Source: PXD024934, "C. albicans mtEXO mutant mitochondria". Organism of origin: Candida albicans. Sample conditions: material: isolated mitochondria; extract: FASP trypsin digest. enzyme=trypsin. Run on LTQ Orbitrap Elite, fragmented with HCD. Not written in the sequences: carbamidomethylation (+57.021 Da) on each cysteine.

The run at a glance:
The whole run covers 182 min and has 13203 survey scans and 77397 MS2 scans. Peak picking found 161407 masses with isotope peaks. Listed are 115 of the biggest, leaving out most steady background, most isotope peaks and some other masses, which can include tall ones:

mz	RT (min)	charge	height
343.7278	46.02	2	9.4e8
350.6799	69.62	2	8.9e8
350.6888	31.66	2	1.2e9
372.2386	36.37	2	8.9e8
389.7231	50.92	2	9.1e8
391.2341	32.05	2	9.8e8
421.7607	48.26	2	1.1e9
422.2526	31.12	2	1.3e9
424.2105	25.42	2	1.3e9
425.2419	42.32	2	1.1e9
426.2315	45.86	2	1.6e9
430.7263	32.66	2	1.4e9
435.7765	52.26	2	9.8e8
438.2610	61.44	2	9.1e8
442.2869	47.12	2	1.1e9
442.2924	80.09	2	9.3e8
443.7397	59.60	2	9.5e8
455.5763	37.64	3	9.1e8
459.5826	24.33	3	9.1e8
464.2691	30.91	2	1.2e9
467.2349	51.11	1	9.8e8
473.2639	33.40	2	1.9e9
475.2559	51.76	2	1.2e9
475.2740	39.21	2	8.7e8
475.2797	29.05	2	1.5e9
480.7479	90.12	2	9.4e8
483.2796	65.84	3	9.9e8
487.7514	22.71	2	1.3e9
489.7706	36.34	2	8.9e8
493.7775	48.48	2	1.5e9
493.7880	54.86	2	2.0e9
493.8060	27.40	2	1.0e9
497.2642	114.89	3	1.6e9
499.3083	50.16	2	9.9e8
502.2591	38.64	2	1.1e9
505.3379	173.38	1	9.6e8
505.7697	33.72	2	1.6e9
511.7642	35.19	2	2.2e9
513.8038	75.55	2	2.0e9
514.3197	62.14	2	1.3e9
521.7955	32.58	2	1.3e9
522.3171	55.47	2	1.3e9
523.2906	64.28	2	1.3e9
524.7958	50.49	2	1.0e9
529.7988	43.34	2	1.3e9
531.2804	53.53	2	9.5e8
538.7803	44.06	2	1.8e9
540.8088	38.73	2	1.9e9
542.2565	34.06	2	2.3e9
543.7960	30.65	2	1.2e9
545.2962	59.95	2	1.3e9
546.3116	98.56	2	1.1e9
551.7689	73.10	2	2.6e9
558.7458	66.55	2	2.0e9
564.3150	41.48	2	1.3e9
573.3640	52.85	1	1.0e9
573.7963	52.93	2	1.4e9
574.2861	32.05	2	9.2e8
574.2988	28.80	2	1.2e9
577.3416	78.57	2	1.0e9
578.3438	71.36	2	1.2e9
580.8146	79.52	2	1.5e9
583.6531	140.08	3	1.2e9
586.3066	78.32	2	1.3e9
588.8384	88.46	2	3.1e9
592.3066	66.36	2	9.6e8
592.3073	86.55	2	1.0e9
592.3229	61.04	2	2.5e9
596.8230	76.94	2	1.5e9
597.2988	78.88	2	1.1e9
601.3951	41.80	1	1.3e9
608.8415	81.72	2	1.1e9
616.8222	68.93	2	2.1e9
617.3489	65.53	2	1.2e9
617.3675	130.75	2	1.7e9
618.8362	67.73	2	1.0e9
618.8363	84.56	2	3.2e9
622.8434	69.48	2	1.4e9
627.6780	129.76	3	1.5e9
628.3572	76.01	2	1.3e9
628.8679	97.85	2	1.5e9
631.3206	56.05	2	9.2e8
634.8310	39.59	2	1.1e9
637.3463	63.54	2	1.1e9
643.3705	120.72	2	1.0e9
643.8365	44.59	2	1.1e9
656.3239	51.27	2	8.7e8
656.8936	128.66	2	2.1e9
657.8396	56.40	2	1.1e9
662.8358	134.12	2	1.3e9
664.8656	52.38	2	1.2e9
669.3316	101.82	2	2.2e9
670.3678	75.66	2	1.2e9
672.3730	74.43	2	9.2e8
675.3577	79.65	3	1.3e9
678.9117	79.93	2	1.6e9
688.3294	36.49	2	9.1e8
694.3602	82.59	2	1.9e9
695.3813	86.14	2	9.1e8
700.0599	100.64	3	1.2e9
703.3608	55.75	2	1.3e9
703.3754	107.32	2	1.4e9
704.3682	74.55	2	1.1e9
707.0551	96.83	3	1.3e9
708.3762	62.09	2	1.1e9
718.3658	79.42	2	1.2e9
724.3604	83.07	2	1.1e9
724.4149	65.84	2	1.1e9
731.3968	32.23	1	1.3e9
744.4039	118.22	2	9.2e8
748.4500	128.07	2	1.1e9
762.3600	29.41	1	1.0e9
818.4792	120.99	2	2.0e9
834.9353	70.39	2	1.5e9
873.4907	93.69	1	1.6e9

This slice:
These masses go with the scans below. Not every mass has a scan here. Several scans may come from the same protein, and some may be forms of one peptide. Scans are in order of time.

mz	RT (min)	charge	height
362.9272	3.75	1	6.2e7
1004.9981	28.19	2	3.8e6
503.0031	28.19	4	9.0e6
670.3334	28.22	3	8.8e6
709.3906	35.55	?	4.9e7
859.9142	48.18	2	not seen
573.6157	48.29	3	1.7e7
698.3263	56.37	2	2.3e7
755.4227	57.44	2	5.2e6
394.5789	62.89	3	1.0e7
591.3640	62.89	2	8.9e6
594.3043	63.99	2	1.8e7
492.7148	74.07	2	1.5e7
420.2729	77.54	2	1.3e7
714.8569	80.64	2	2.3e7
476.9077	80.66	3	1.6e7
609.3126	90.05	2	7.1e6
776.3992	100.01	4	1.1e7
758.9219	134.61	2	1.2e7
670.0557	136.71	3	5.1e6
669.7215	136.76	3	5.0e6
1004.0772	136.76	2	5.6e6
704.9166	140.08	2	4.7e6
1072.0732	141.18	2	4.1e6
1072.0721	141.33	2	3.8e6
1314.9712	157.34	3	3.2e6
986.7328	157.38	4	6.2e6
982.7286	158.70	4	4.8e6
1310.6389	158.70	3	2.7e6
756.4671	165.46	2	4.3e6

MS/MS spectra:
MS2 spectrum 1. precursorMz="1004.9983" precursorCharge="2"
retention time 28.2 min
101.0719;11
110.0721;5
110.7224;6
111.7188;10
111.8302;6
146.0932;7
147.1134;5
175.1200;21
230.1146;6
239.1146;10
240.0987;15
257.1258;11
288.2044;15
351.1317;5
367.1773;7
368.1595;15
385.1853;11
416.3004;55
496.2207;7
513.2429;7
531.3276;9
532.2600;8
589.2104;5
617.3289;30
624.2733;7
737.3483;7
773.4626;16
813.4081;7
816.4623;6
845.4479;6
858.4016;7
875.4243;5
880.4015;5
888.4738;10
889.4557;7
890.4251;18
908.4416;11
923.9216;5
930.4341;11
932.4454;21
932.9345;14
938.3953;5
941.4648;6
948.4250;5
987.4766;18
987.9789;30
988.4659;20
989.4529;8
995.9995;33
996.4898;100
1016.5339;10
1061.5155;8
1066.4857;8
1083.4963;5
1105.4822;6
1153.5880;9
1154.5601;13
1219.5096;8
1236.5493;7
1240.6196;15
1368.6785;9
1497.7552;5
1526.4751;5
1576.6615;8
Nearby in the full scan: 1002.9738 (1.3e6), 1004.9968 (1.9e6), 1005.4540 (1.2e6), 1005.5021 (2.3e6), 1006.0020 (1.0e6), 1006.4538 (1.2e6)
Top hit: QQQQQQSHQDLEDLRK
Assignment confidence: near certain
Source protein: Uncharacterized protein (CAALFM_C502590CA, A0A1D8PNG7)
Fragment ions:
101.0719	a(1)
110.0721	immonium H
147.1134	y(1)
239.1146	b(2)-H2O
240.0987	b(2)-NH3
257.1258	b(2)
367.1773	b(3)-H2O
368.1595	b(3)-NH3
385.1853	b(3)
416.3004	y(3)
496.2207	b(4)-NH3
513.2429	b(4)
531.3276	y(4)
624.2733	b(5)-NH3
773.4626	y(6)
888.4738	y(7)
932.4454	y(15)-NH3++
995.9995	precursor-H2O++
996.4898	precursor-NH3++
1016.5339	y(8)
1153.5880	y(9)
1219.5096	b(10)-NH3
1236.5493	b(10)
1240.6196	y(10)
1368.6785	y(11)
1576.6615	b(13)-NH3

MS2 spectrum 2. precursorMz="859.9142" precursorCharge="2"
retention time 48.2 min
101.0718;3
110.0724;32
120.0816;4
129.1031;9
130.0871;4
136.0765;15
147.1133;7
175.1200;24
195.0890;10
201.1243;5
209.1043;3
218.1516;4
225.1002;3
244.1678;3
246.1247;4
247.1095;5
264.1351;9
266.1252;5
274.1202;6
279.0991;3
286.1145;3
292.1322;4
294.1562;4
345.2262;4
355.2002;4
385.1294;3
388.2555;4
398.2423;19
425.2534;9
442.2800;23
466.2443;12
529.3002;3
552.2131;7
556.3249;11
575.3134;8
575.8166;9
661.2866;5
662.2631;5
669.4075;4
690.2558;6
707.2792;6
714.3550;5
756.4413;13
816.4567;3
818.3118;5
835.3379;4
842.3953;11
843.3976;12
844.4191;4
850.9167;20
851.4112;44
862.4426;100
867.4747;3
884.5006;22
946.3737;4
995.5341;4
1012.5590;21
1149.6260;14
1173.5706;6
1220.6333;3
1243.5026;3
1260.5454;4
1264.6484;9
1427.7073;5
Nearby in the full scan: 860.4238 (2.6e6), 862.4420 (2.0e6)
Top hit: QYYDHQQSLNPGIR
Assignment confidence: very likely
Source protein: Uncharacterized protein (CAALFM_C502590CA, A0A1D8PNG7)
Fragment ions:
101.0718	a(1)
110.0724	immonium H
136.0765	immonium Y
175.1200	y(1)
201.1243	int. SL
264.1351	a(2)
266.1252	int. HQ
274.1202	b(2)-H2O
279.0991	int. YD
292.1322	b(2)
345.2262	y(3)
425.2534	y(4)-NH3
442.2800	y(4)
552.2131	b(4)-H2O
556.3249	y(5)
575.3134	y(10)++
575.8166	y(10)++ isotope
669.4075	y(6)
690.2558	b(5)-NH3
707.2792	b(5)
714.3550	y(12)++
756.4413	y(7)
818.3118	b(6)-NH3
835.3379	b(6)
850.9167	precursor-H2O++
851.4112	precursor-NH3++
867.4747	y(8)-NH3
884.5006	y(8)
946.3737	b(7)-NH3
995.5341	y(9)-NH3
1012.5590	y(9)
1149.6260	y(10)
1260.5454	b(10)-NH3
1264.6484	y(11)
1427.7073	y(12)

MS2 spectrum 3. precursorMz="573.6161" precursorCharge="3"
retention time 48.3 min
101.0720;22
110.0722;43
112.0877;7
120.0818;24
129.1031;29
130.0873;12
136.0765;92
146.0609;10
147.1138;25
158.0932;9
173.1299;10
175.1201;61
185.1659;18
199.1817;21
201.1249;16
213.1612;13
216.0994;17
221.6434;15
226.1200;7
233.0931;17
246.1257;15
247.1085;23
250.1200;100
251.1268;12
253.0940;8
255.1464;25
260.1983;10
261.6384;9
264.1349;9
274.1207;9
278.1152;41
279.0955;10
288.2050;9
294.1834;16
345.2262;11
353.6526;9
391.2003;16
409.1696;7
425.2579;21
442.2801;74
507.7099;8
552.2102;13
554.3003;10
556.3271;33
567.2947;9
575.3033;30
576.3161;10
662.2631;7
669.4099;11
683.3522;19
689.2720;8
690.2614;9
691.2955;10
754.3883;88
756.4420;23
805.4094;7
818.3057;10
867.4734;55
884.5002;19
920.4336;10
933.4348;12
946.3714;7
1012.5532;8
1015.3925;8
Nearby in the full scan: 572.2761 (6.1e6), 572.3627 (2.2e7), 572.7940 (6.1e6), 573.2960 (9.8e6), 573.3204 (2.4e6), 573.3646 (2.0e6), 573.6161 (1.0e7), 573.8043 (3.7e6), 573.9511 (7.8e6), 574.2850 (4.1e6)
Same neutral mass as scan 2, in a different charge state and at about the same time. Recurring here: that scan's y(1), y(3), y(4), y(5), y(6), y(7), y(8) and y(9).
Top hit: QYYDHQQSLNPGIR
Assignment confidence: near certain
Source protein: Uncharacterized protein (CAALFM_C502590CA, A0A1D8PNG7)
Fragment ions:
101.0720	a(1)
110.0722	immonium H
112.0877	immonium R-NH3
136.0765	immonium Y
158.0932	y(1)-NH3
173.1299	int. SL-CO
175.1201	y(1)
201.1249	int. SL
216.0994	int. QS
221.6434	y(4)++
253.0940	int. DH
264.1349	a(2)
274.1207	b(2)-H2O
288.2050	y(2)
345.2262	y(3)
409.1696	b(6)-H2O++
425.2579	y(4)-NH3
442.2801	y(4)
552.2102	b(4)-H2O
556.3271	y(5)
669.4099	y(6)
689.2720	b(5)-H2O
690.2614	b(5)-NH3
756.4420	y(7)
867.4734	y(8)-NH3
884.5002	y(8)
946.3714	b(7)-NH3
1012.5532	y(9)

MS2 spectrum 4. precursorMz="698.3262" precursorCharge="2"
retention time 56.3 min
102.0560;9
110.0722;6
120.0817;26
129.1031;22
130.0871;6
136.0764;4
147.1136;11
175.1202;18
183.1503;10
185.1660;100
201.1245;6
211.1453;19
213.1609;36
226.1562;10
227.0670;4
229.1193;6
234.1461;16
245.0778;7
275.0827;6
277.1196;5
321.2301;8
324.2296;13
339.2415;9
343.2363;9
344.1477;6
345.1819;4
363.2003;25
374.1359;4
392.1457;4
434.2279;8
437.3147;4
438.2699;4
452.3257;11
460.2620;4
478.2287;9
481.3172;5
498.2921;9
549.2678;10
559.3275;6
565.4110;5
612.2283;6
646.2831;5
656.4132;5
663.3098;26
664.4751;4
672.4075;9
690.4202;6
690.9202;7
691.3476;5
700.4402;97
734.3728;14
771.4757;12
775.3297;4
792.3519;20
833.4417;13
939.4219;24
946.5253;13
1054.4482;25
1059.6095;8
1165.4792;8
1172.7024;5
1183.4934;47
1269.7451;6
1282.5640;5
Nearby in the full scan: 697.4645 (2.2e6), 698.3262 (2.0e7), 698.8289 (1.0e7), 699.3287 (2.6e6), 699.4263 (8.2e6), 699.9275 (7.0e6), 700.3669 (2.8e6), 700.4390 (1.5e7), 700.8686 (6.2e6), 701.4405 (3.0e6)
Top hit: LVEDFENADSTR
Assignment confidence: near certain
Source protein: Uncharacterized protein (CAALFM_C502590CA, A0A1D8PNG7)
Fragment ions:
102.0560	immonium E
120.0817	immonium F
175.1202	y(1)
185.1660	a(2)
201.1245	int. VE-CO
213.1609	b(2)
227.0670	int. ED-H2O
229.1193	int. VE
245.0778	int. ED
277.1196	int. FE
344.1477	int. VED
363.2003	y(3)
374.1359	int. EDF-H2O
392.1457	int. EDF
478.2287	y(4)
549.2678	y(5)
646.2831	y(6)-NH3
663.3098	y(6)
775.3297	y(7)-NH3
792.3519	y(7)
939.4219	y(8)
1054.4482	y(9)
1165.4792	y(10)-H2O
1183.4934	y(10)
1282.5640	y(11)

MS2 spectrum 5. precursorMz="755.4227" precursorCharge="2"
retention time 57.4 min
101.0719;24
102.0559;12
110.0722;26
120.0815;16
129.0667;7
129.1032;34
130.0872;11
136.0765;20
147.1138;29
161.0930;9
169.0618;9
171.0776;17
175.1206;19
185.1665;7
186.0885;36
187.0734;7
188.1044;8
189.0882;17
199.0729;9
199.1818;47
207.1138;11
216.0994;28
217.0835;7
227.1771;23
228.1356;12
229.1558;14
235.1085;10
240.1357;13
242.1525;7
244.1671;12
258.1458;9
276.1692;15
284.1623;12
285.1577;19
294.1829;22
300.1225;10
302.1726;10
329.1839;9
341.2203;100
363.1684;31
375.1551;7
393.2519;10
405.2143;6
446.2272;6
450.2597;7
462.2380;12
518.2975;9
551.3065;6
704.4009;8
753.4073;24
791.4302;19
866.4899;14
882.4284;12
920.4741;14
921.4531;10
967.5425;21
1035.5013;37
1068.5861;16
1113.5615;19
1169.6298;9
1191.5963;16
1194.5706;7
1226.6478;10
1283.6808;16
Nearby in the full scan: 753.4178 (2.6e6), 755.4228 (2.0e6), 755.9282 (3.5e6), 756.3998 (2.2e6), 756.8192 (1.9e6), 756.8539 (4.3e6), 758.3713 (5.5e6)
Top hit: LLNTTTITTTTTTK
Assignment confidence: near certain
Source protein: Uncharacterized protein (CAALFM_C502590CA, A0A1D8PNG7)
Fragment ions:
129.1032	y(1)-H2O
130.0872	y(1)-NH3
147.1138	y(1)
199.1818	a(2)
227.1771	b(2)
329.1839	int. LNT
341.2203	b(3)
450.2597	y(4)
551.3065	y(5)
753.4073	y(7)
866.4899	y(8)
967.5425	y(9)
1068.5861	y(10)
1169.6298	y(11)
1283.6808	y(12)

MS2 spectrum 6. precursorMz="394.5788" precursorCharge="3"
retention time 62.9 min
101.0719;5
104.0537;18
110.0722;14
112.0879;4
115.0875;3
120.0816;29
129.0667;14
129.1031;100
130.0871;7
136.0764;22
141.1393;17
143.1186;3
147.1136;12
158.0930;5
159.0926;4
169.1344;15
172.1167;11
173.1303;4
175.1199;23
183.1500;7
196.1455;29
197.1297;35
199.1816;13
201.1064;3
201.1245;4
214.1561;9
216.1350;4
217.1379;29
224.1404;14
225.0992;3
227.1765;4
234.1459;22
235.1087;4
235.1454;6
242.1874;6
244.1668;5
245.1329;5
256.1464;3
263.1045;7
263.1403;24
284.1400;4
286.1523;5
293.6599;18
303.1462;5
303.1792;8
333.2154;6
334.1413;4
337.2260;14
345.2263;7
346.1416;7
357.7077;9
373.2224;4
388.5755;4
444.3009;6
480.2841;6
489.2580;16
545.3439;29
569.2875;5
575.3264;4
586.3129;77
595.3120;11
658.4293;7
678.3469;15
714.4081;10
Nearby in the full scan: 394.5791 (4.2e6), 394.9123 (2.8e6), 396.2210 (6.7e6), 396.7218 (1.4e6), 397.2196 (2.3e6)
Top hit: QILLKPWQR
Assignment confidence: near certain
Source protein: Uncharacterized protein (CAALFM_C502590CA, A0A1D8PNG7)
Fragment ions:
101.0719	a(1)
112.0879	immonium R-NH3
158.0930	y(1)-NH3
159.0926	immonium W
175.1199	y(1)
214.1561	a(2)
224.1404	b(2)-H2O
245.1329	y(3)++
286.1523	y(2)-NH3
293.6599	y(4)++
303.1792	y(2)
337.2260	b(3)-H2O
357.7077	y(5)++
388.5755	precursor-H2O+++
489.2580	y(3)
569.2875	y(4)-NH3
586.3129	y(4)
714.4081	y(5)

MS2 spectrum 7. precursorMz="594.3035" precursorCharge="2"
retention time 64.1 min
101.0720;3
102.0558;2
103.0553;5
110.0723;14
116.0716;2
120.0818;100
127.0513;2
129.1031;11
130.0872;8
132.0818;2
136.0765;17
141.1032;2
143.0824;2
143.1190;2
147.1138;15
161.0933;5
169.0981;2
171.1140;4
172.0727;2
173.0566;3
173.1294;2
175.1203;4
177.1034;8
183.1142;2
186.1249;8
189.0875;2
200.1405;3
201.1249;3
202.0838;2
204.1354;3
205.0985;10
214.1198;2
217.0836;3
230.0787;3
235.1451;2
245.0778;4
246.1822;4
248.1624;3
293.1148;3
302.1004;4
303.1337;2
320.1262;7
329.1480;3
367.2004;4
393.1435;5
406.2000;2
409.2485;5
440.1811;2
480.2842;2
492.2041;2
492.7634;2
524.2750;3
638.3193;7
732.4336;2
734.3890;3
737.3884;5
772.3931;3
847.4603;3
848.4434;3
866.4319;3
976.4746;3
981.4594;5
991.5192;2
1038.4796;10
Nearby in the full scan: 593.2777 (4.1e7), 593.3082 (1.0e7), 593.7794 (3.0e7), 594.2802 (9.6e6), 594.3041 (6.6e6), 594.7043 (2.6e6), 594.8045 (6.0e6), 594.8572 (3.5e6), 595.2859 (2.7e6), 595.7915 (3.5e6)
Top hit: TSNIYEIYGK
Assignment confidence: near certain
Source protein: Uncharacterized protein (CAALFM_C502590CA, A0A1D8PNG7)
Fragment ions:
102.0558	immonium E
129.1031	y(1)-H2O
130.0872	y(1)-NH3
136.0765	immonium Y
147.1138	y(1)
161.0933	a(2)
186.1249	y(2)-H2O
189.0875	b(2)
204.1354	y(2)
303.1337	b(3)
367.2004	y(3)
480.2842	y(4)
772.3931	y(6)
Looks chimeric with: FGDEVNDYVK (2+, m/z 593.28): b(2) 205.0985, y(2) 246.1822, b(3) 320.1262, y(3) 409.2485, y(4) 524.2750, y(5) 638.3193, y(6) 737.3884, y(7) 866.4319, y(8) 981.4594, y(9) 1038.4796

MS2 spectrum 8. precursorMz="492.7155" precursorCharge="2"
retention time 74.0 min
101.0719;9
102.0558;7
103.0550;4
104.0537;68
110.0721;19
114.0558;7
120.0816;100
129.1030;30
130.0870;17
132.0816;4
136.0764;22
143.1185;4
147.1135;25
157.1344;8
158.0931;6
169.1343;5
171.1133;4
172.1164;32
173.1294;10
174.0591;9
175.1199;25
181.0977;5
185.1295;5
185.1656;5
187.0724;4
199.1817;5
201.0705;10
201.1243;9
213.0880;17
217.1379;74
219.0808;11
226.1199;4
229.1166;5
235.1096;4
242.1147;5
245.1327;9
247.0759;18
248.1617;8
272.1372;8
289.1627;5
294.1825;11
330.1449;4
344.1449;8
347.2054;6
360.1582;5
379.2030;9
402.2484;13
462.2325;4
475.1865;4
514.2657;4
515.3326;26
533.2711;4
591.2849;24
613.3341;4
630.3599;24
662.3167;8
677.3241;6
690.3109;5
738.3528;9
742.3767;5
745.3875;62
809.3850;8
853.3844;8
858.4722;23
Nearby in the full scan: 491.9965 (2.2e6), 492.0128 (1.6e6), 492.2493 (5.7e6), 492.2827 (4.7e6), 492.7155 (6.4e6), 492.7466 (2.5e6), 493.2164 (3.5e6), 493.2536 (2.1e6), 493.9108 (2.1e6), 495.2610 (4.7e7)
Top hit: MDFPDMTK
Assignment confidence: near certain
Source protein: Uncharacterized protein (CAALFM_C502590CA, A0A1D8PNG7)
Fragment ions:
104.0537	immonium M
120.0816	immonium F
129.1030	y(1)-H2O
130.0870	y(1)-NH3
147.1135	y(1)
219.0808	a(2)
247.0759	b(2)
248.1617	y(2)
360.1582	int. DFP
379.2030	y(3)
475.1865	int. DFPD
591.2849	y(5)
738.3528	y(6)
853.3844	y(7)

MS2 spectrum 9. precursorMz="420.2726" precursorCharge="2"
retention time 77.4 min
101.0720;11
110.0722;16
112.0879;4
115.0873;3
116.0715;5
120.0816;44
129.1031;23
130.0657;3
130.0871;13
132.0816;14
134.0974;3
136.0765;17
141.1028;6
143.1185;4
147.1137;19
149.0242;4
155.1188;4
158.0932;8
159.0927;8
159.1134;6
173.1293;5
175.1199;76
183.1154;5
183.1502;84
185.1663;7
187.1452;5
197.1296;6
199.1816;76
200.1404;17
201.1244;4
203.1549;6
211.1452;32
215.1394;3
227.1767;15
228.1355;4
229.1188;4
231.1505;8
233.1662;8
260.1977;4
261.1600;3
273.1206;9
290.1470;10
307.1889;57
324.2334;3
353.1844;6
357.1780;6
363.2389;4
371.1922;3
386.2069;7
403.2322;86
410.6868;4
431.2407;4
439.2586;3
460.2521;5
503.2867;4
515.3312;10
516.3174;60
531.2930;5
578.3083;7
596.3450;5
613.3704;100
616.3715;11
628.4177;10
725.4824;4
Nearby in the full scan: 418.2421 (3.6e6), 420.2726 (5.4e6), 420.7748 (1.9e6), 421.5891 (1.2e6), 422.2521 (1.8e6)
Top hit: LLPIIDR
Assignment confidence: near certain
Source protein: Uncharacterized protein (CAALFM_C502590CA, A0A1D8PNG7)
Fragment ions:
112.0879	immonium R-NH3
158.0932	y(1)-NH3
175.1199	y(1)
183.1502	int. LP-CO
199.1816	a(2)
201.1244	int. ID-CO
211.1452	int. LP
227.1767	b(2)
229.1188	int. ID
273.1206	y(2)-NH3
290.1470	y(2)
307.1889	y(5)++
324.2334	b(3)
386.2069	y(3)-NH3
403.2322	y(3)
439.2586	int. PIID
516.3174	y(4)
596.3450	y(5)-NH3
613.3704	y(5)

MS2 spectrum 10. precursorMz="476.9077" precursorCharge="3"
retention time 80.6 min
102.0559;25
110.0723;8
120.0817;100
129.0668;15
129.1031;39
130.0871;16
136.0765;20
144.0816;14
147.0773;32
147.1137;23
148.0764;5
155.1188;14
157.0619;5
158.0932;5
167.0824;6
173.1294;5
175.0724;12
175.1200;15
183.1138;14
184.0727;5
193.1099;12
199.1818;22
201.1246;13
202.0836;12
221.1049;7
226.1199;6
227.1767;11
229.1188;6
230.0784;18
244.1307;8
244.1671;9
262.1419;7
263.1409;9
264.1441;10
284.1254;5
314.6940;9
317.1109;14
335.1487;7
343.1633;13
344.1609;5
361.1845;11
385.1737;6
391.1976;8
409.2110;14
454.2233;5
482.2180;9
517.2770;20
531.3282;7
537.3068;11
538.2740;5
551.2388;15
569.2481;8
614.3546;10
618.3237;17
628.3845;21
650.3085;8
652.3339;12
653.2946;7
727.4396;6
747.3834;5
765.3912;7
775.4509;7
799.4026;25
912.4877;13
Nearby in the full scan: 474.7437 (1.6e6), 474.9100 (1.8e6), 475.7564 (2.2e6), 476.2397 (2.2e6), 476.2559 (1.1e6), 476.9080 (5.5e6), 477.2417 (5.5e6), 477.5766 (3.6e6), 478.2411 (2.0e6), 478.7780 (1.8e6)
Top hit: SSNDLIFDKFDK
Assignment confidence: near certain
Source protein: Uncharacterized protein (CAALFM_C502590CA, A0A1D8PNG7)
Fragment ions:
120.0817	immonium F
129.1031	y(1)-H2O
130.0871	y(1)-NH3
147.0773	a(2)
147.1137	y(1)
157.0619	b(2)-H2O
175.0724	b(2)
244.1307	y(2)-H2O
262.1419	y(2)
317.1109	int. SND
343.1633	int. NDL
391.1976	y(3)-H2O
409.2110	y(3)
537.3068	y(4)
652.3339	y(5)
799.4026	y(6)
912.4877	y(7)

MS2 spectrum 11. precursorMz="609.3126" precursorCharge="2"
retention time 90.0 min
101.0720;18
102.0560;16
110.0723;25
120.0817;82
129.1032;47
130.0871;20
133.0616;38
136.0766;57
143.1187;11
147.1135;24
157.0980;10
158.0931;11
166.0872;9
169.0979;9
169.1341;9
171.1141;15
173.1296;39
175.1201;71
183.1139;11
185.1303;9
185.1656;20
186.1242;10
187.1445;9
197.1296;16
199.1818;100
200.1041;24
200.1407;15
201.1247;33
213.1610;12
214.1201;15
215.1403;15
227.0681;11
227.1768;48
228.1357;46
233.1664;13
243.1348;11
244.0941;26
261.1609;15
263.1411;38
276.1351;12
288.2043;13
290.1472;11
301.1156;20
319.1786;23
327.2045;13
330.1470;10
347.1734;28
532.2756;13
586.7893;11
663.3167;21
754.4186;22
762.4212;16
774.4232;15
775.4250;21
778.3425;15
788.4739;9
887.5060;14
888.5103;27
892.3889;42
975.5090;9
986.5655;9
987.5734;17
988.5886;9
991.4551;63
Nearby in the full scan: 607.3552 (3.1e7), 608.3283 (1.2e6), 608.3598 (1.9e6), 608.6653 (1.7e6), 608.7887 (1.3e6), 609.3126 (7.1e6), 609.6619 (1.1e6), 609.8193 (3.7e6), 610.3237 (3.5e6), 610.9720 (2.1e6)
Top hit: LIVNDMLEDR
Assignment confidence: very likely
Source protein: Uncharacterized protein (CAALFM_C502590CA, A0A1D8PNG7)
Fragment ions:
102.0560	immonium E
158.0931	y(1)-NH3
175.1201	y(1)
199.1818	a(2)
227.1768	b(2)
290.1472	y(2)
327.2045	int. IVN
532.2756	y(4)
663.3167	y(5)
778.3425	y(6)
892.3889	y(7)
991.4551	y(8)

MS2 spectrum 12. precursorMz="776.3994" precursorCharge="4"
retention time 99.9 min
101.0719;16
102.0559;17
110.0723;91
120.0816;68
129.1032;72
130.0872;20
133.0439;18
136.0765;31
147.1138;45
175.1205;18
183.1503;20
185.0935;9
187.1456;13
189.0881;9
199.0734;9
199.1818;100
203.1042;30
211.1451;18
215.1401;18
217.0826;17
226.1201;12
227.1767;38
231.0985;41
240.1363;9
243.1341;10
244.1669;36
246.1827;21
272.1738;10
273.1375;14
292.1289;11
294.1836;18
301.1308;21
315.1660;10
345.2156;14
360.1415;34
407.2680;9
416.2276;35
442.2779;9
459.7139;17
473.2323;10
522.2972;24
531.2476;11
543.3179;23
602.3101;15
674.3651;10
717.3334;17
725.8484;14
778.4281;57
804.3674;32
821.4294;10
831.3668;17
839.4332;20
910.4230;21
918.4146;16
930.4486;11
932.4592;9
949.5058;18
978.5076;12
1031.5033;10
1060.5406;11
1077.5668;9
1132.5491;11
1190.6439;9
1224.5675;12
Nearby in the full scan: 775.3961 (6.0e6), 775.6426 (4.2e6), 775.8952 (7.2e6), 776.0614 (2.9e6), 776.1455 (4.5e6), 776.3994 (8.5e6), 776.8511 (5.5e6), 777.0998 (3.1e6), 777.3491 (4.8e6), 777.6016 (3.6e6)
Top hit: LIESETDEKVPLFTTDTNNIDEHLTPK picked at isotope +3
Assignment confidence: toss-up
Source protein: Uncharacterized protein (CAALFM_C502590CA, A0A1D8PNG7), if the peptide is right
Fragment ions:
102.0559	immonium E
110.0723	immonium H
120.0816	immonium F
129.1032	y(1)-H2O
130.0872	y(1)-NH3
147.1138	y(1)
199.1818	a(2)
227.1767	b(2)
244.1669	y(2)
345.2156	y(3)
839.4332	y(7)

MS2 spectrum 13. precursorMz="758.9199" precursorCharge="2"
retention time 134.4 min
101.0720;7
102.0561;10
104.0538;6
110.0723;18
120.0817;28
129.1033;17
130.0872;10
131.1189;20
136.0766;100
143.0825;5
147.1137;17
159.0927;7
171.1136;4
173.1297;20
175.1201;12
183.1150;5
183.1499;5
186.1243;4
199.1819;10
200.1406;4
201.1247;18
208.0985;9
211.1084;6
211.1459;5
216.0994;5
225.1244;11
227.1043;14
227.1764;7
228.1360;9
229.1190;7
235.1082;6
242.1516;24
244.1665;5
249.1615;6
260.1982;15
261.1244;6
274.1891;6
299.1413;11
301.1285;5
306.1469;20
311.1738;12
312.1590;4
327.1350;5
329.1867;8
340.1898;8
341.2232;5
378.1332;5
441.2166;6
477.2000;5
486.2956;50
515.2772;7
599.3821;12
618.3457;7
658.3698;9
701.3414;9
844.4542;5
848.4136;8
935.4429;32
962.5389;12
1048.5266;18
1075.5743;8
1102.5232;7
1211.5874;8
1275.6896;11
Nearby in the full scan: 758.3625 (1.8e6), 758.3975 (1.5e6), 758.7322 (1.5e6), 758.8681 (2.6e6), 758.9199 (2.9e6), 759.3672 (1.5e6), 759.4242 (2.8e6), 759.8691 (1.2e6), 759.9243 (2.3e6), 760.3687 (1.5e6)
Top hit: IQSIDDFVLPELK
Assignment confidence: near certain
Source protein: Uncharacterized protein (CAALFM_C502590CA, A0A1D8PNG7)
Fragment ions:
101.0720	immonium Q
102.0561	immonium E
120.0817	immonium F
129.1033	y(1)-H2O
130.0872	y(1)-NH3
147.1137	y(1)
225.1244	b(2)-NH3
242.1516	b(2)
260.1982	y(2)
311.1738	b(3)-H2O
312.1590	b(3)-NH3
329.1867	b(3)
340.1898	int. LPE
378.1332	int. DDF
477.2000	int. DDFV
486.2956	y(4)
599.3821	y(5)
1075.5743	y(9)
1275.6896	y(11)
Looks chimeric with: AAYYISFGEWGPR (2+, m/z 758.87): b(2) 143.0825, y(1) 175.1201, b(3) 306.1469, y(4) 515.2772, y(6) 701.3414, y(7) 848.4136, y(8) 935.4429, y(9) 1048.5266, y(10) 1211.5874

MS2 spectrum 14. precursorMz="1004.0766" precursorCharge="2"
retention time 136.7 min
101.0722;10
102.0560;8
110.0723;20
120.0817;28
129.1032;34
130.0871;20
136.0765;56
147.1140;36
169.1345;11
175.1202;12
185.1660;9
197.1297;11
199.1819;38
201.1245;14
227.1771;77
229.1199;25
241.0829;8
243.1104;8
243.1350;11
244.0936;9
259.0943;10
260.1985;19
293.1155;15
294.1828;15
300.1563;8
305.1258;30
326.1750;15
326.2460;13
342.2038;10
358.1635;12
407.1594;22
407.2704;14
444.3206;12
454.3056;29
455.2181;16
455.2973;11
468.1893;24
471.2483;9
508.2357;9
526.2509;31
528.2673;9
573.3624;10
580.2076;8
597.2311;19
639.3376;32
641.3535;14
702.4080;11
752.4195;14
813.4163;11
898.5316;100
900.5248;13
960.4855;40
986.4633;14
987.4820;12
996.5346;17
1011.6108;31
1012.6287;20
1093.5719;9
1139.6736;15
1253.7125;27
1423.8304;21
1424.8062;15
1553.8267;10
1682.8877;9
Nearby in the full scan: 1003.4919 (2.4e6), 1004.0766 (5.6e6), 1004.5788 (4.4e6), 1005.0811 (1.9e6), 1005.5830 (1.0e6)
Top hit: LLVEEGLNQLPVEEAIIK
Assignment confidence: near certain
Source protein: uracil phosphoribosyltransferase (FUR1, Q59QT3)
Fragment ions:
101.0722	immonium Q
102.0560	immonium E
129.1032	y(1)-H2O
130.0871	y(1)-NH3
147.1140	y(1)
199.1819	a(2)
227.1771	b(2)
260.1985	y(2)
300.1563	int. EGL
326.1750	int. PVE
326.2460	b(3)
342.2038	int. LVE
358.1635	int. VEE
444.3206	y(4)
455.2181	int. PVEE
471.2483	int. LVEE
526.2509	int. PVEEA
573.3624	y(5)
639.3376	int. PVEEAI
641.3535	b(6)
702.4080	y(6)
898.5316	y(8)
996.5346	b(9)
1011.6108	y(9)
1139.6736	y(10)
1253.7125	y(11)
1423.8304	y(13)

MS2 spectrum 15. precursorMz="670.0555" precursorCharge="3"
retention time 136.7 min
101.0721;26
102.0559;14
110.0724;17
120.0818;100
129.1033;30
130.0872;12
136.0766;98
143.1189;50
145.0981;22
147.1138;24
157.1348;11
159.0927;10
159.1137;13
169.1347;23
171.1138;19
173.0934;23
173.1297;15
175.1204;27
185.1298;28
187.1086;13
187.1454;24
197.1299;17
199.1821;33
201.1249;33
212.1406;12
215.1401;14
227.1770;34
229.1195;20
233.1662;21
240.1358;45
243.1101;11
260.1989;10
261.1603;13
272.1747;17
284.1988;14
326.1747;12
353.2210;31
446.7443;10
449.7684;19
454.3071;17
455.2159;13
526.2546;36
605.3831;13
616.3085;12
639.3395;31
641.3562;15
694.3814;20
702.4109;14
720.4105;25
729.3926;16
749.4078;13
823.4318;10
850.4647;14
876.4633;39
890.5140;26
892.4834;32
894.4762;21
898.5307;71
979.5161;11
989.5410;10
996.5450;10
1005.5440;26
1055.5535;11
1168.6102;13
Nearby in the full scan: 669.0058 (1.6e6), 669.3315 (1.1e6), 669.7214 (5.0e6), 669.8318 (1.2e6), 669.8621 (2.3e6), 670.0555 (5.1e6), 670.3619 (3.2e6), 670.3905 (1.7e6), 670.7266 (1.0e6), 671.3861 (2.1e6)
Top hit: LLVEEGLNQLPVEEAIIK picked at isotope +1
Assignment confidence: very likely
Source protein: uracil phosphoribosyltransferase (FUR1, Q59QT3)
Fragment ions:
101.0721	immonium Q
102.0559	immonium E
129.1033	y(1)-H2O
130.0872	y(1)-NH3
147.1138	y(1)
187.1454	y(3)++
199.1821	a(2)
227.1770	b(2)
260.1989	y(2)
449.7684	y(8)++
641.3562	b(6)
702.4109	y(6)
850.4647	b(8)-H2O
898.5307	y(8)
979.5161	b(9)-NH3
996.5450	b(9)

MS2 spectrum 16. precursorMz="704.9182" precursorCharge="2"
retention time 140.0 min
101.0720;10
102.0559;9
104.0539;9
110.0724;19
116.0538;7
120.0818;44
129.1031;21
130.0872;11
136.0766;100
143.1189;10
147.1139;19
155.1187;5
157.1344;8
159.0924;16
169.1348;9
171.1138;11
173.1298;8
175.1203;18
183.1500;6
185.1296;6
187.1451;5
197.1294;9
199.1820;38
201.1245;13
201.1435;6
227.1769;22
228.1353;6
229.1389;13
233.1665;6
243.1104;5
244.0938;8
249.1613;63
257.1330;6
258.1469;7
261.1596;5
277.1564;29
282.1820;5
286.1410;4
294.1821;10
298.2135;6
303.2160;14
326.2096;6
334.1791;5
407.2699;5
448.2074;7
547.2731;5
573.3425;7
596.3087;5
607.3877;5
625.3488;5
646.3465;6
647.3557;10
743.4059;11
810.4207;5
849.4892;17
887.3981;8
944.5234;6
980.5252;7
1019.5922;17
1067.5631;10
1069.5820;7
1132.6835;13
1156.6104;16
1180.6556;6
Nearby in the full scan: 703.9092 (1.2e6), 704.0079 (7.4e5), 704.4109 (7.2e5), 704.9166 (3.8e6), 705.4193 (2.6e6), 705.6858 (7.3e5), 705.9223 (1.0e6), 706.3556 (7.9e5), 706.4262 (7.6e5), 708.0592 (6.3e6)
Top hit: YLLGLNQSLLFK
Assignment confidence: near certain
Source protein: Uncharacterized protein (CAALFM_C502590CA, A0A1D8PNG7)
Fragment ions:
101.0720	immonium Q
120.0818	immonium F
129.1031	y(1)-H2O
130.0872	y(1)-NH3
136.0766	immonium Y
143.1189	int. LG-CO
147.1139	y(1)
171.1138	int. LG
173.1298	int. SL-CO
199.1820	int. LL-CO
201.1245	int. SL
227.1769	int. LL
228.1353	int. LN
233.1665	int. LF-CO
243.1104	int. NQ
249.1613	a(2)
261.1596	int. LF
277.1564	b(2)
294.1821	y(2)
407.2699	y(3)
607.3877	y(5)
849.4892	y(7)
1019.5922	y(9)
1132.6835	y(10)

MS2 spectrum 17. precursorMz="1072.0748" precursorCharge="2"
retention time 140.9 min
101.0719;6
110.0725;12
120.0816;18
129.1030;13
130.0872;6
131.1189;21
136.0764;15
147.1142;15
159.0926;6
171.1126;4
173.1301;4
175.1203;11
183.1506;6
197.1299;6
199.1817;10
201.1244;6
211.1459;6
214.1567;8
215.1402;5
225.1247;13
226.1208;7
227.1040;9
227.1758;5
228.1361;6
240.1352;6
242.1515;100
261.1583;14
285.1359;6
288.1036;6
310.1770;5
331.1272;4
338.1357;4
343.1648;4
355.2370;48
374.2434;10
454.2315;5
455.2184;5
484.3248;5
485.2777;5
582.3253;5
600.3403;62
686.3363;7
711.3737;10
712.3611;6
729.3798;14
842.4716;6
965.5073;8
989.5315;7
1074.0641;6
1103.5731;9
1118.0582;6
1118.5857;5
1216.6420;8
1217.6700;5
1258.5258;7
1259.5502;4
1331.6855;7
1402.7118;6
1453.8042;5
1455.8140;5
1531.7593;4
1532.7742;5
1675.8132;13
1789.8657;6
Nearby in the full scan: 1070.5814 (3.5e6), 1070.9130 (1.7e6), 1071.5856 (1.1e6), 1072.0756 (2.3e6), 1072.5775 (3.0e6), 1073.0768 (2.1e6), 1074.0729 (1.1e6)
Top hit: LQLIGSEADLNFIEPELNK
Assignment confidence: near certain
Source protein: Uncharacterized protein (CAALFM_C502590CA, A0A1D8PNG7)
Fragment ions:
101.0719	immonium Q
120.0816	immonium F
129.1030	y(1)-H2O
130.0872	y(1)-NH3
147.1142	y(1)
171.1126	int. IG
199.1817	int. LI-CO
214.1567	a(2)
225.1247	b(2)-NH3
227.1040	int. EP
227.1758	int. LI
228.1361	int. LN
242.1515	b(2)
261.1583	y(2)
343.1648	int. DLN
355.2370	b(3)
374.2434	y(3)
454.2315	int. PELN
485.2777	y(4)-H2O
582.3253	y(5)-H2O
600.3403	y(5)
711.3737	y(6)-H2O
712.3611	y(6)-NH3
729.3798	y(6)
842.4716	y(7)
989.5315	y(8)
1103.5731	y(9)
1216.6420	y(10)
1331.6855	y(11)
1402.7118	y(12)
1531.7593	y(13)
1532.7742	y(13) isotope
1675.8132	y(15)

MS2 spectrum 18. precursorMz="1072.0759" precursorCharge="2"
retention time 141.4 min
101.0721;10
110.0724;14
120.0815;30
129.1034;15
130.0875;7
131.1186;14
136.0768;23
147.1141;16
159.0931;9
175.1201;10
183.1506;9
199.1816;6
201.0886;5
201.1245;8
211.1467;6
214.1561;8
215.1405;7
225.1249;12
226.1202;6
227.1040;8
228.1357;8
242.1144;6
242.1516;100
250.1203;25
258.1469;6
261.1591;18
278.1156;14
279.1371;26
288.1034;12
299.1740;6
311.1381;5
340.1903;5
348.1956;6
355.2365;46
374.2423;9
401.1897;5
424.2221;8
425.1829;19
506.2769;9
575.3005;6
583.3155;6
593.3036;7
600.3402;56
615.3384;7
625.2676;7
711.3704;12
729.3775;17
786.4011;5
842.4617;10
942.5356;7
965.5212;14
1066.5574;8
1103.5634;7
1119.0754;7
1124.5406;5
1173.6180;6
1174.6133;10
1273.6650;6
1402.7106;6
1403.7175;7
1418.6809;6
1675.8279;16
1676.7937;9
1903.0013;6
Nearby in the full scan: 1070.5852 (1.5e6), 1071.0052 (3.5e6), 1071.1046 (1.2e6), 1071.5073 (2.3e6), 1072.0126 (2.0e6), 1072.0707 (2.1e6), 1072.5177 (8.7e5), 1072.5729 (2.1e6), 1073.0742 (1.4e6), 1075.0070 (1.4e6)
The same precursor as scan 17. Shared peaks include scan 17's b(3), y(1), y(2), y(3), y(5), y(6), y(7) and y(15).
Top hit: LQLIGSEADLNFIEPELNK
Assignment confidence: near certain
Source protein: Uncharacterized protein (CAALFM_C502590CA, A0A1D8PNG7)
Fragment ions:
101.0721	immonium Q
120.0815	immonium F
129.1034	y(1)-H2O
130.0875	y(1)-NH3
147.1141	y(1)
201.0886	int. EA
214.1561	a(2)
225.1249	b(2)-NH3
227.1040	int. EP
228.1357	int. LN
242.1516	b(2)
258.1469	int. IGS
261.1591	y(2)
340.1903	int. IEP
355.2365	b(3)
374.2423	y(3)
583.3155	y(5)-NH3
600.3402	y(5)
711.3704	y(6)-H2O
729.3775	y(6)
842.4617	y(7)
1675.8279	y(15)

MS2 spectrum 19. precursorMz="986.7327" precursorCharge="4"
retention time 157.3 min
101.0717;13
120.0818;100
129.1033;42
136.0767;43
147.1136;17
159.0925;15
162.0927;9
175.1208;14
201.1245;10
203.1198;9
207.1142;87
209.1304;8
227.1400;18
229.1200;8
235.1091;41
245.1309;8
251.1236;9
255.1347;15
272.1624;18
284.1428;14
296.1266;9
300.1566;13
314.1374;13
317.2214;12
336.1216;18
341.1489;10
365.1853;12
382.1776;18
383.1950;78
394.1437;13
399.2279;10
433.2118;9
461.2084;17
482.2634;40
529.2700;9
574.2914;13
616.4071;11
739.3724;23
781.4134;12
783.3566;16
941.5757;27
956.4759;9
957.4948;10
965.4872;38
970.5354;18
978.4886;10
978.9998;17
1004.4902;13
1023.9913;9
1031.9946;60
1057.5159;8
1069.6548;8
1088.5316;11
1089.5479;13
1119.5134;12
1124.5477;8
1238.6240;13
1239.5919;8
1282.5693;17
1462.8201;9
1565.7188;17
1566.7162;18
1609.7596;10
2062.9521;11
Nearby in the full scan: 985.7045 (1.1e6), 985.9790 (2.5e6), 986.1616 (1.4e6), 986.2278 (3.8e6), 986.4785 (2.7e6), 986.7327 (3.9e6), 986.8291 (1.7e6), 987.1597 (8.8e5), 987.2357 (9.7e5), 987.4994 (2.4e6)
Top hit: SFFM(ox)DFKPTDNEEGNDIYNSIETYKPLDSVIGIK picked at isotope +1
Assignment confidence: likely
Alternatives: SFFM(ox)DFKPTDN(deam)EEGNDIYNSIETYKPLDSVIGIK (long shot)
The 1 Da shift has two readings: isotope or deamidation.
Source protein: Uncharacterized protein (CAALFM_C502590CA, A0A1D8PNG7)
Fragment ions (top candidate):
120.0818	immonium F
129.1033	y(1)-H2O
136.0767	immonium Y
147.1136	y(1)
207.1142	a(2)
235.1091	b(2)
296.1266	int. PTD-H2O
314.1374	int. PTD
317.2214	y(3)
382.1776	b(3)
616.4071	y(6)
941.5757	y(9)
970.5354	y(17)++
1069.6548	y(10)
1462.8201	y(13)

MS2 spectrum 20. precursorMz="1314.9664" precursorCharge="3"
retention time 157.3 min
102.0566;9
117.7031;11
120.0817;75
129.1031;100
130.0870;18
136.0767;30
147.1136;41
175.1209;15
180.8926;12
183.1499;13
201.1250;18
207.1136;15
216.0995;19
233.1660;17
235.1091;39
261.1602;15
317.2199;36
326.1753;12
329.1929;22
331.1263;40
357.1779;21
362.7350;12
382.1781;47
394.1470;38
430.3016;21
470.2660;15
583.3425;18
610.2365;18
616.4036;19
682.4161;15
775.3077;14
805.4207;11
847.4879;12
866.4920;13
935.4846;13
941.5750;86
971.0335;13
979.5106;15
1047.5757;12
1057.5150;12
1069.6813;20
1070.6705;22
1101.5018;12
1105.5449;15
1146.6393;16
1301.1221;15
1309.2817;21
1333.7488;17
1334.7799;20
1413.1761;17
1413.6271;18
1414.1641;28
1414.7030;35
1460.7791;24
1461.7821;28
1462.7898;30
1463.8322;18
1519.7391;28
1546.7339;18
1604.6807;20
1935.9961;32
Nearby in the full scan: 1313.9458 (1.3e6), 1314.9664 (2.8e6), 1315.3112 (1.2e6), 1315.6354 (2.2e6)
Top hit: SFFM(ox)DFKPTDNEEGNDIYNSIETYKPLDSVIGIK
Assignment confidence: likely
Alternatives: SFFMDFKP(ox)TDNEEGNDIYNSIETYKPLDSVIGIK (long shot)
Positional isomers that this scan does not fully resolve.
Source protein: Uncharacterized protein (CAALFM_C502590CA, A0A1D8PNG7)
Fragment ions (top candidate):
102.0566	immonium E
120.0817	immonium F
129.1031	y(1)-H2O
130.0870	y(1)-NH3
136.0767	immonium Y
147.1136	y(1)
207.1136	a(2)
235.1091	b(2)
317.2199	y(3)
326.1753	int. PLD
331.1263	int. TDN
382.1781	b(3)
430.3016	y(4)
616.4036	y(6)
941.5750	y(9)
1069.6813	y(10)
1309.2817	precursor-NH3+++
1333.7488	y(12)
1462.7898	y(13)
1604.6807	b(13)

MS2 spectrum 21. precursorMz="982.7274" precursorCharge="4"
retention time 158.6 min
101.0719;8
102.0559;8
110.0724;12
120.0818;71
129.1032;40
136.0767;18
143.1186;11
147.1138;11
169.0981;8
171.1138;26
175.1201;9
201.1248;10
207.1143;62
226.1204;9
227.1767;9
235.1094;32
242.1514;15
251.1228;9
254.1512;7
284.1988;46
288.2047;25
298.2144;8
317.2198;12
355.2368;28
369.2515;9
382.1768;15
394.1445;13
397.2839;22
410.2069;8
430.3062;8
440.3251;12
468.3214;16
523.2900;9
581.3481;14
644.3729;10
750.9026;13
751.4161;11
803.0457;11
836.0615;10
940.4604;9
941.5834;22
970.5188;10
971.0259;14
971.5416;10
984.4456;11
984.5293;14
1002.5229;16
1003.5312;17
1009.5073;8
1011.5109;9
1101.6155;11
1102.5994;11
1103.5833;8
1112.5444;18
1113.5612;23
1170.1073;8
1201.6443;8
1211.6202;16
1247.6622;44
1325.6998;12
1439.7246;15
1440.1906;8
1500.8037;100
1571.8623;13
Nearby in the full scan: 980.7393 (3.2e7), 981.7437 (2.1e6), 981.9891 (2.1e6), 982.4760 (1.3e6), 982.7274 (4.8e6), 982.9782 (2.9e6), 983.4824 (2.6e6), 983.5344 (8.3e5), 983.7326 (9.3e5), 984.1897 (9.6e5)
Top hit: SFFMDFKPTDNEEGNDIYNSIETYKPLDSVIGIK picked at isotope +1
Assignment confidence: toss-up
Alternatives: SFFMDFKPTDN(deam)EEGNDIYNSIETYKPLDSVIGIK (long shot)
The 1 Da shift has two readings: isotope or deamidation.
Source protein: Uncharacterized protein (CAALFM_C502590CA, A0A1D8PNG7), if the peptide is right
Fragment ions (top candidate):
102.0559	immonium E
120.0818	immonium F
129.1032	y(1)-H2O
136.0767	immonium Y
147.1138	y(1)
207.1143	a(2)
235.1094	b(2)
284.1988	int. IGI
317.2198	y(3)
382.1768	b(3)
394.1445	int. FMD
430.3062	y(4)
941.5834	y(9)
970.5188	y(17)++
971.0259	y(17)++ isotope
1170.1073	y(21)++

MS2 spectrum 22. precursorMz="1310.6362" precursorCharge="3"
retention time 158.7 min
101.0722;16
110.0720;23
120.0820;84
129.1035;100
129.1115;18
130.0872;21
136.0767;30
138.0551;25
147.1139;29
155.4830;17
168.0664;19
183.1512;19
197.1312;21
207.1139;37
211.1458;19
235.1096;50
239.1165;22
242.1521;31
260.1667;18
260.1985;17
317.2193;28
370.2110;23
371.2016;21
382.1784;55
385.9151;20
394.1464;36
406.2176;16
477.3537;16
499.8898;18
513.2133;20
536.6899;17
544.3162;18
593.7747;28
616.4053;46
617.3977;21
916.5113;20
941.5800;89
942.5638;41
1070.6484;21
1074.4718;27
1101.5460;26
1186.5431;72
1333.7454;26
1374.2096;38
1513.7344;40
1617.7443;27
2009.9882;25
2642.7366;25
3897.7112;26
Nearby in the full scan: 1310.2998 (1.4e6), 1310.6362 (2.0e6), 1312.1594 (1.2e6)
Top hit: SFFMDFKPTDNEEGNDIYNSIETYKPLDSVIGIK picked at isotope +3
Assignment confidence: toss-up
Source protein: Uncharacterized protein (CAALFM_C502590CA, A0A1D8PNG7), if the peptide is right
Fragment ions:
120.0820	immonium F
129.1035	y(1)-H2O
130.0872	y(1)-NH3
136.0767	immonium Y
147.1139	y(1)
207.1139	a(2)
235.1096	b(2)
260.1985	y(2)
317.2193	y(3)
382.1784	b(3)
394.1464	int. FMD
513.2133	b(4)
616.4053	y(6)
941.5800	y(9)

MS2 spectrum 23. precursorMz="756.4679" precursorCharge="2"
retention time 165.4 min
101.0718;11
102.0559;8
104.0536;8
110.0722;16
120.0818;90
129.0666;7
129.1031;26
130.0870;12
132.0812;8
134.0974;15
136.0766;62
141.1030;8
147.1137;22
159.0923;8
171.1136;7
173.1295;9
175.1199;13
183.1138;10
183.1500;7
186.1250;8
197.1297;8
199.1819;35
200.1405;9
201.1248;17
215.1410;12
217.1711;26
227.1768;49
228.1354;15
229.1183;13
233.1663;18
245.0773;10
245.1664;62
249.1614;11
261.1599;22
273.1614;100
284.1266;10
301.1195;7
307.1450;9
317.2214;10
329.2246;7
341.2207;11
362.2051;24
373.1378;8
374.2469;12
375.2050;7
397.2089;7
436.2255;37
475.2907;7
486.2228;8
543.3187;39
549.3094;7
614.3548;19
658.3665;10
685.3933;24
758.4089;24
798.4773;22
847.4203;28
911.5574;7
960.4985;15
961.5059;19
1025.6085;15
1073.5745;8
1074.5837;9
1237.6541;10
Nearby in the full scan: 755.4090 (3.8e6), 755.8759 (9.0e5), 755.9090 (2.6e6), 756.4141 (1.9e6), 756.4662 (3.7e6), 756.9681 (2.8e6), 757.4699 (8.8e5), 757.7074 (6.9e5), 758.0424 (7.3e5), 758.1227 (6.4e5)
Top hit: ILFLNLLAAPEGIK
Assignment confidence: near certain
Source protein: uracil phosphoribosyltransferase (FUR1, Q59QT3)
Fragment ions:
102.0559	immonium E
120.0818	immonium F
129.1031	y(1)-H2O
130.0870	y(1)-NH3
147.1137	y(1)
199.1819	a(2)
227.1768	b(2)
284.1266	int. PEG
317.2214	y(3)
341.2207	int. LNL
374.2469	b(3)
375.2050	int. FLN
397.2089	int. PEGI
543.3187	y(5)
614.3548	y(6)
685.3933	y(7)
798.4773	y(8)
911.5574	y(9)
1025.6085	y(10)

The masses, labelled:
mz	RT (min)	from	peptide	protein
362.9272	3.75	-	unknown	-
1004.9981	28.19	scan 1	QQQQQQSHQDLEDLRK	Uncharacterized protein (A0A1D8PNG7)
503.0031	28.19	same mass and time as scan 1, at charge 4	QQQQQQSHQDLEDLRK	Uncharacterized protein (A0A1D8PNG7)
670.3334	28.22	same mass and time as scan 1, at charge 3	QQQQQQSHQDLEDLRK	Uncharacterized protein (A0A1D8PNG7)
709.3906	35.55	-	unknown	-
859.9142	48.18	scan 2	QYYDHQQSLNPGIR	Uncharacterized protein (A0A1D8PNG7)
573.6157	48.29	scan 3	QYYDHQQSLNPGIR	Uncharacterized protein (A0A1D8PNG7)
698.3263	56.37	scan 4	LVEDFENADSTR	Uncharacterized protein (A0A1D8PNG7)
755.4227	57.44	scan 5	LLNTTTITTTTTTK	Uncharacterized protein (A0A1D8PNG7)
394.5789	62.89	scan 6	QILLKPWQR	Uncharacterized protein (A0A1D8PNG7)
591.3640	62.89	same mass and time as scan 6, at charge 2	QILLKPWQR	Uncharacterized protein (A0A1D8PNG7)
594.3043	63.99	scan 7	TSNIYEIYGK	Uncharacterized protein (A0A1D8PNG7)
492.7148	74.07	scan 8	MDFPDMTK	Uncharacterized protein (A0A1D8PNG7)
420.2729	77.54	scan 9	LLPIIDR	Uncharacterized protein (A0A1D8PNG7)
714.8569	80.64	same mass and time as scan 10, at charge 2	SSNDLIFDKFDK	Uncharacterized protein (A0A1D8PNG7)
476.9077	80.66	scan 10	SSNDLIFDKFDK	Uncharacterized protein (A0A1D8PNG7)
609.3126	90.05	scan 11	LIVNDMLEDR	Uncharacterized protein (A0A1D8PNG7)
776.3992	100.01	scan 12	LIESETDEKVPLFTTDTNNIDEHLTPK picked at isotope +3 (uncertain)	Uncharacterized protein (A0A1D8PNG7), if the peptide is right
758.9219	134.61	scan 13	IQSIDDFVLPELK	Uncharacterized protein (A0A1D8PNG7)
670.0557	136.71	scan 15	LLVEEGLNQLPVEEAIIK picked at isotope +1	FUR1
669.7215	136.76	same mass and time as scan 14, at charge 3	LLVEEGLNQLPVEEAIIK	FUR1
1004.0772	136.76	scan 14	LLVEEGLNQLPVEEAIIK	FUR1
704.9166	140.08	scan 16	YLLGLNQSLLFK	Uncharacterized protein (A0A1D8PNG7)
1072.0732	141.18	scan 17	LQLIGSEADLNFIEPELNK	Uncharacterized protein (A0A1D8PNG7)
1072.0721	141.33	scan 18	LQLIGSEADLNFIEPELNK	Uncharacterized protein (A0A1D8PNG7)
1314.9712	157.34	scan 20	SFFM(ox)DFKPTDNEEGNDIYNSIETYKPLDSVIGIK (site uncertain)	Uncharacterized protein (A0A1D8PNG7)
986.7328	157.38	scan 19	SFFM(ox)DFKPTDNEEGNDIYNSIETYKPLDSVIGIK picked at isotope +1 (uncertain)	Uncharacterized protein (A0A1D8PNG7)
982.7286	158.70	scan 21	SFFMDFKPTDNEEGNDIYNSIETYKPLDSVIGIK picked at isotope +1 (uncertain)	Uncharacterized protein (A0A1D8PNG7), if the peptide is right
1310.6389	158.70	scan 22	SFFMDFKPTDNEEGNDIYNSIETYKPLDSVIGIK picked at isotope +3 (only a guess)	Uncharacterized protein (A0A1D8PNG7), if the peptide is right
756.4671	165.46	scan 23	ILFLNLLAAPEGIK	FUR1

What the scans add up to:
- Scans 1, 2, 3, 4, 5, 6, 7, 8, 9, 10, 11, 13, 16, 17, 18, 19 and 20: 14 peptides of Uncharacterized protein (CAALFM_C502590CA, A0A1D8PNG7). These scans cover residues 33-45, 107-147, 167-180, 209-239, 255-273, 314-323, 392-403, 448-469, 479-494 and 515-526 of its 918 residues. Scans 12, 21 and 22 may belong here too.
- Scans 14, 15 and 23: 2 peptides of uracil phosphoribosyltransferase (FUR1, Q59QT3). These scans cover residues 47-64 and 165-178 of its 218 residues.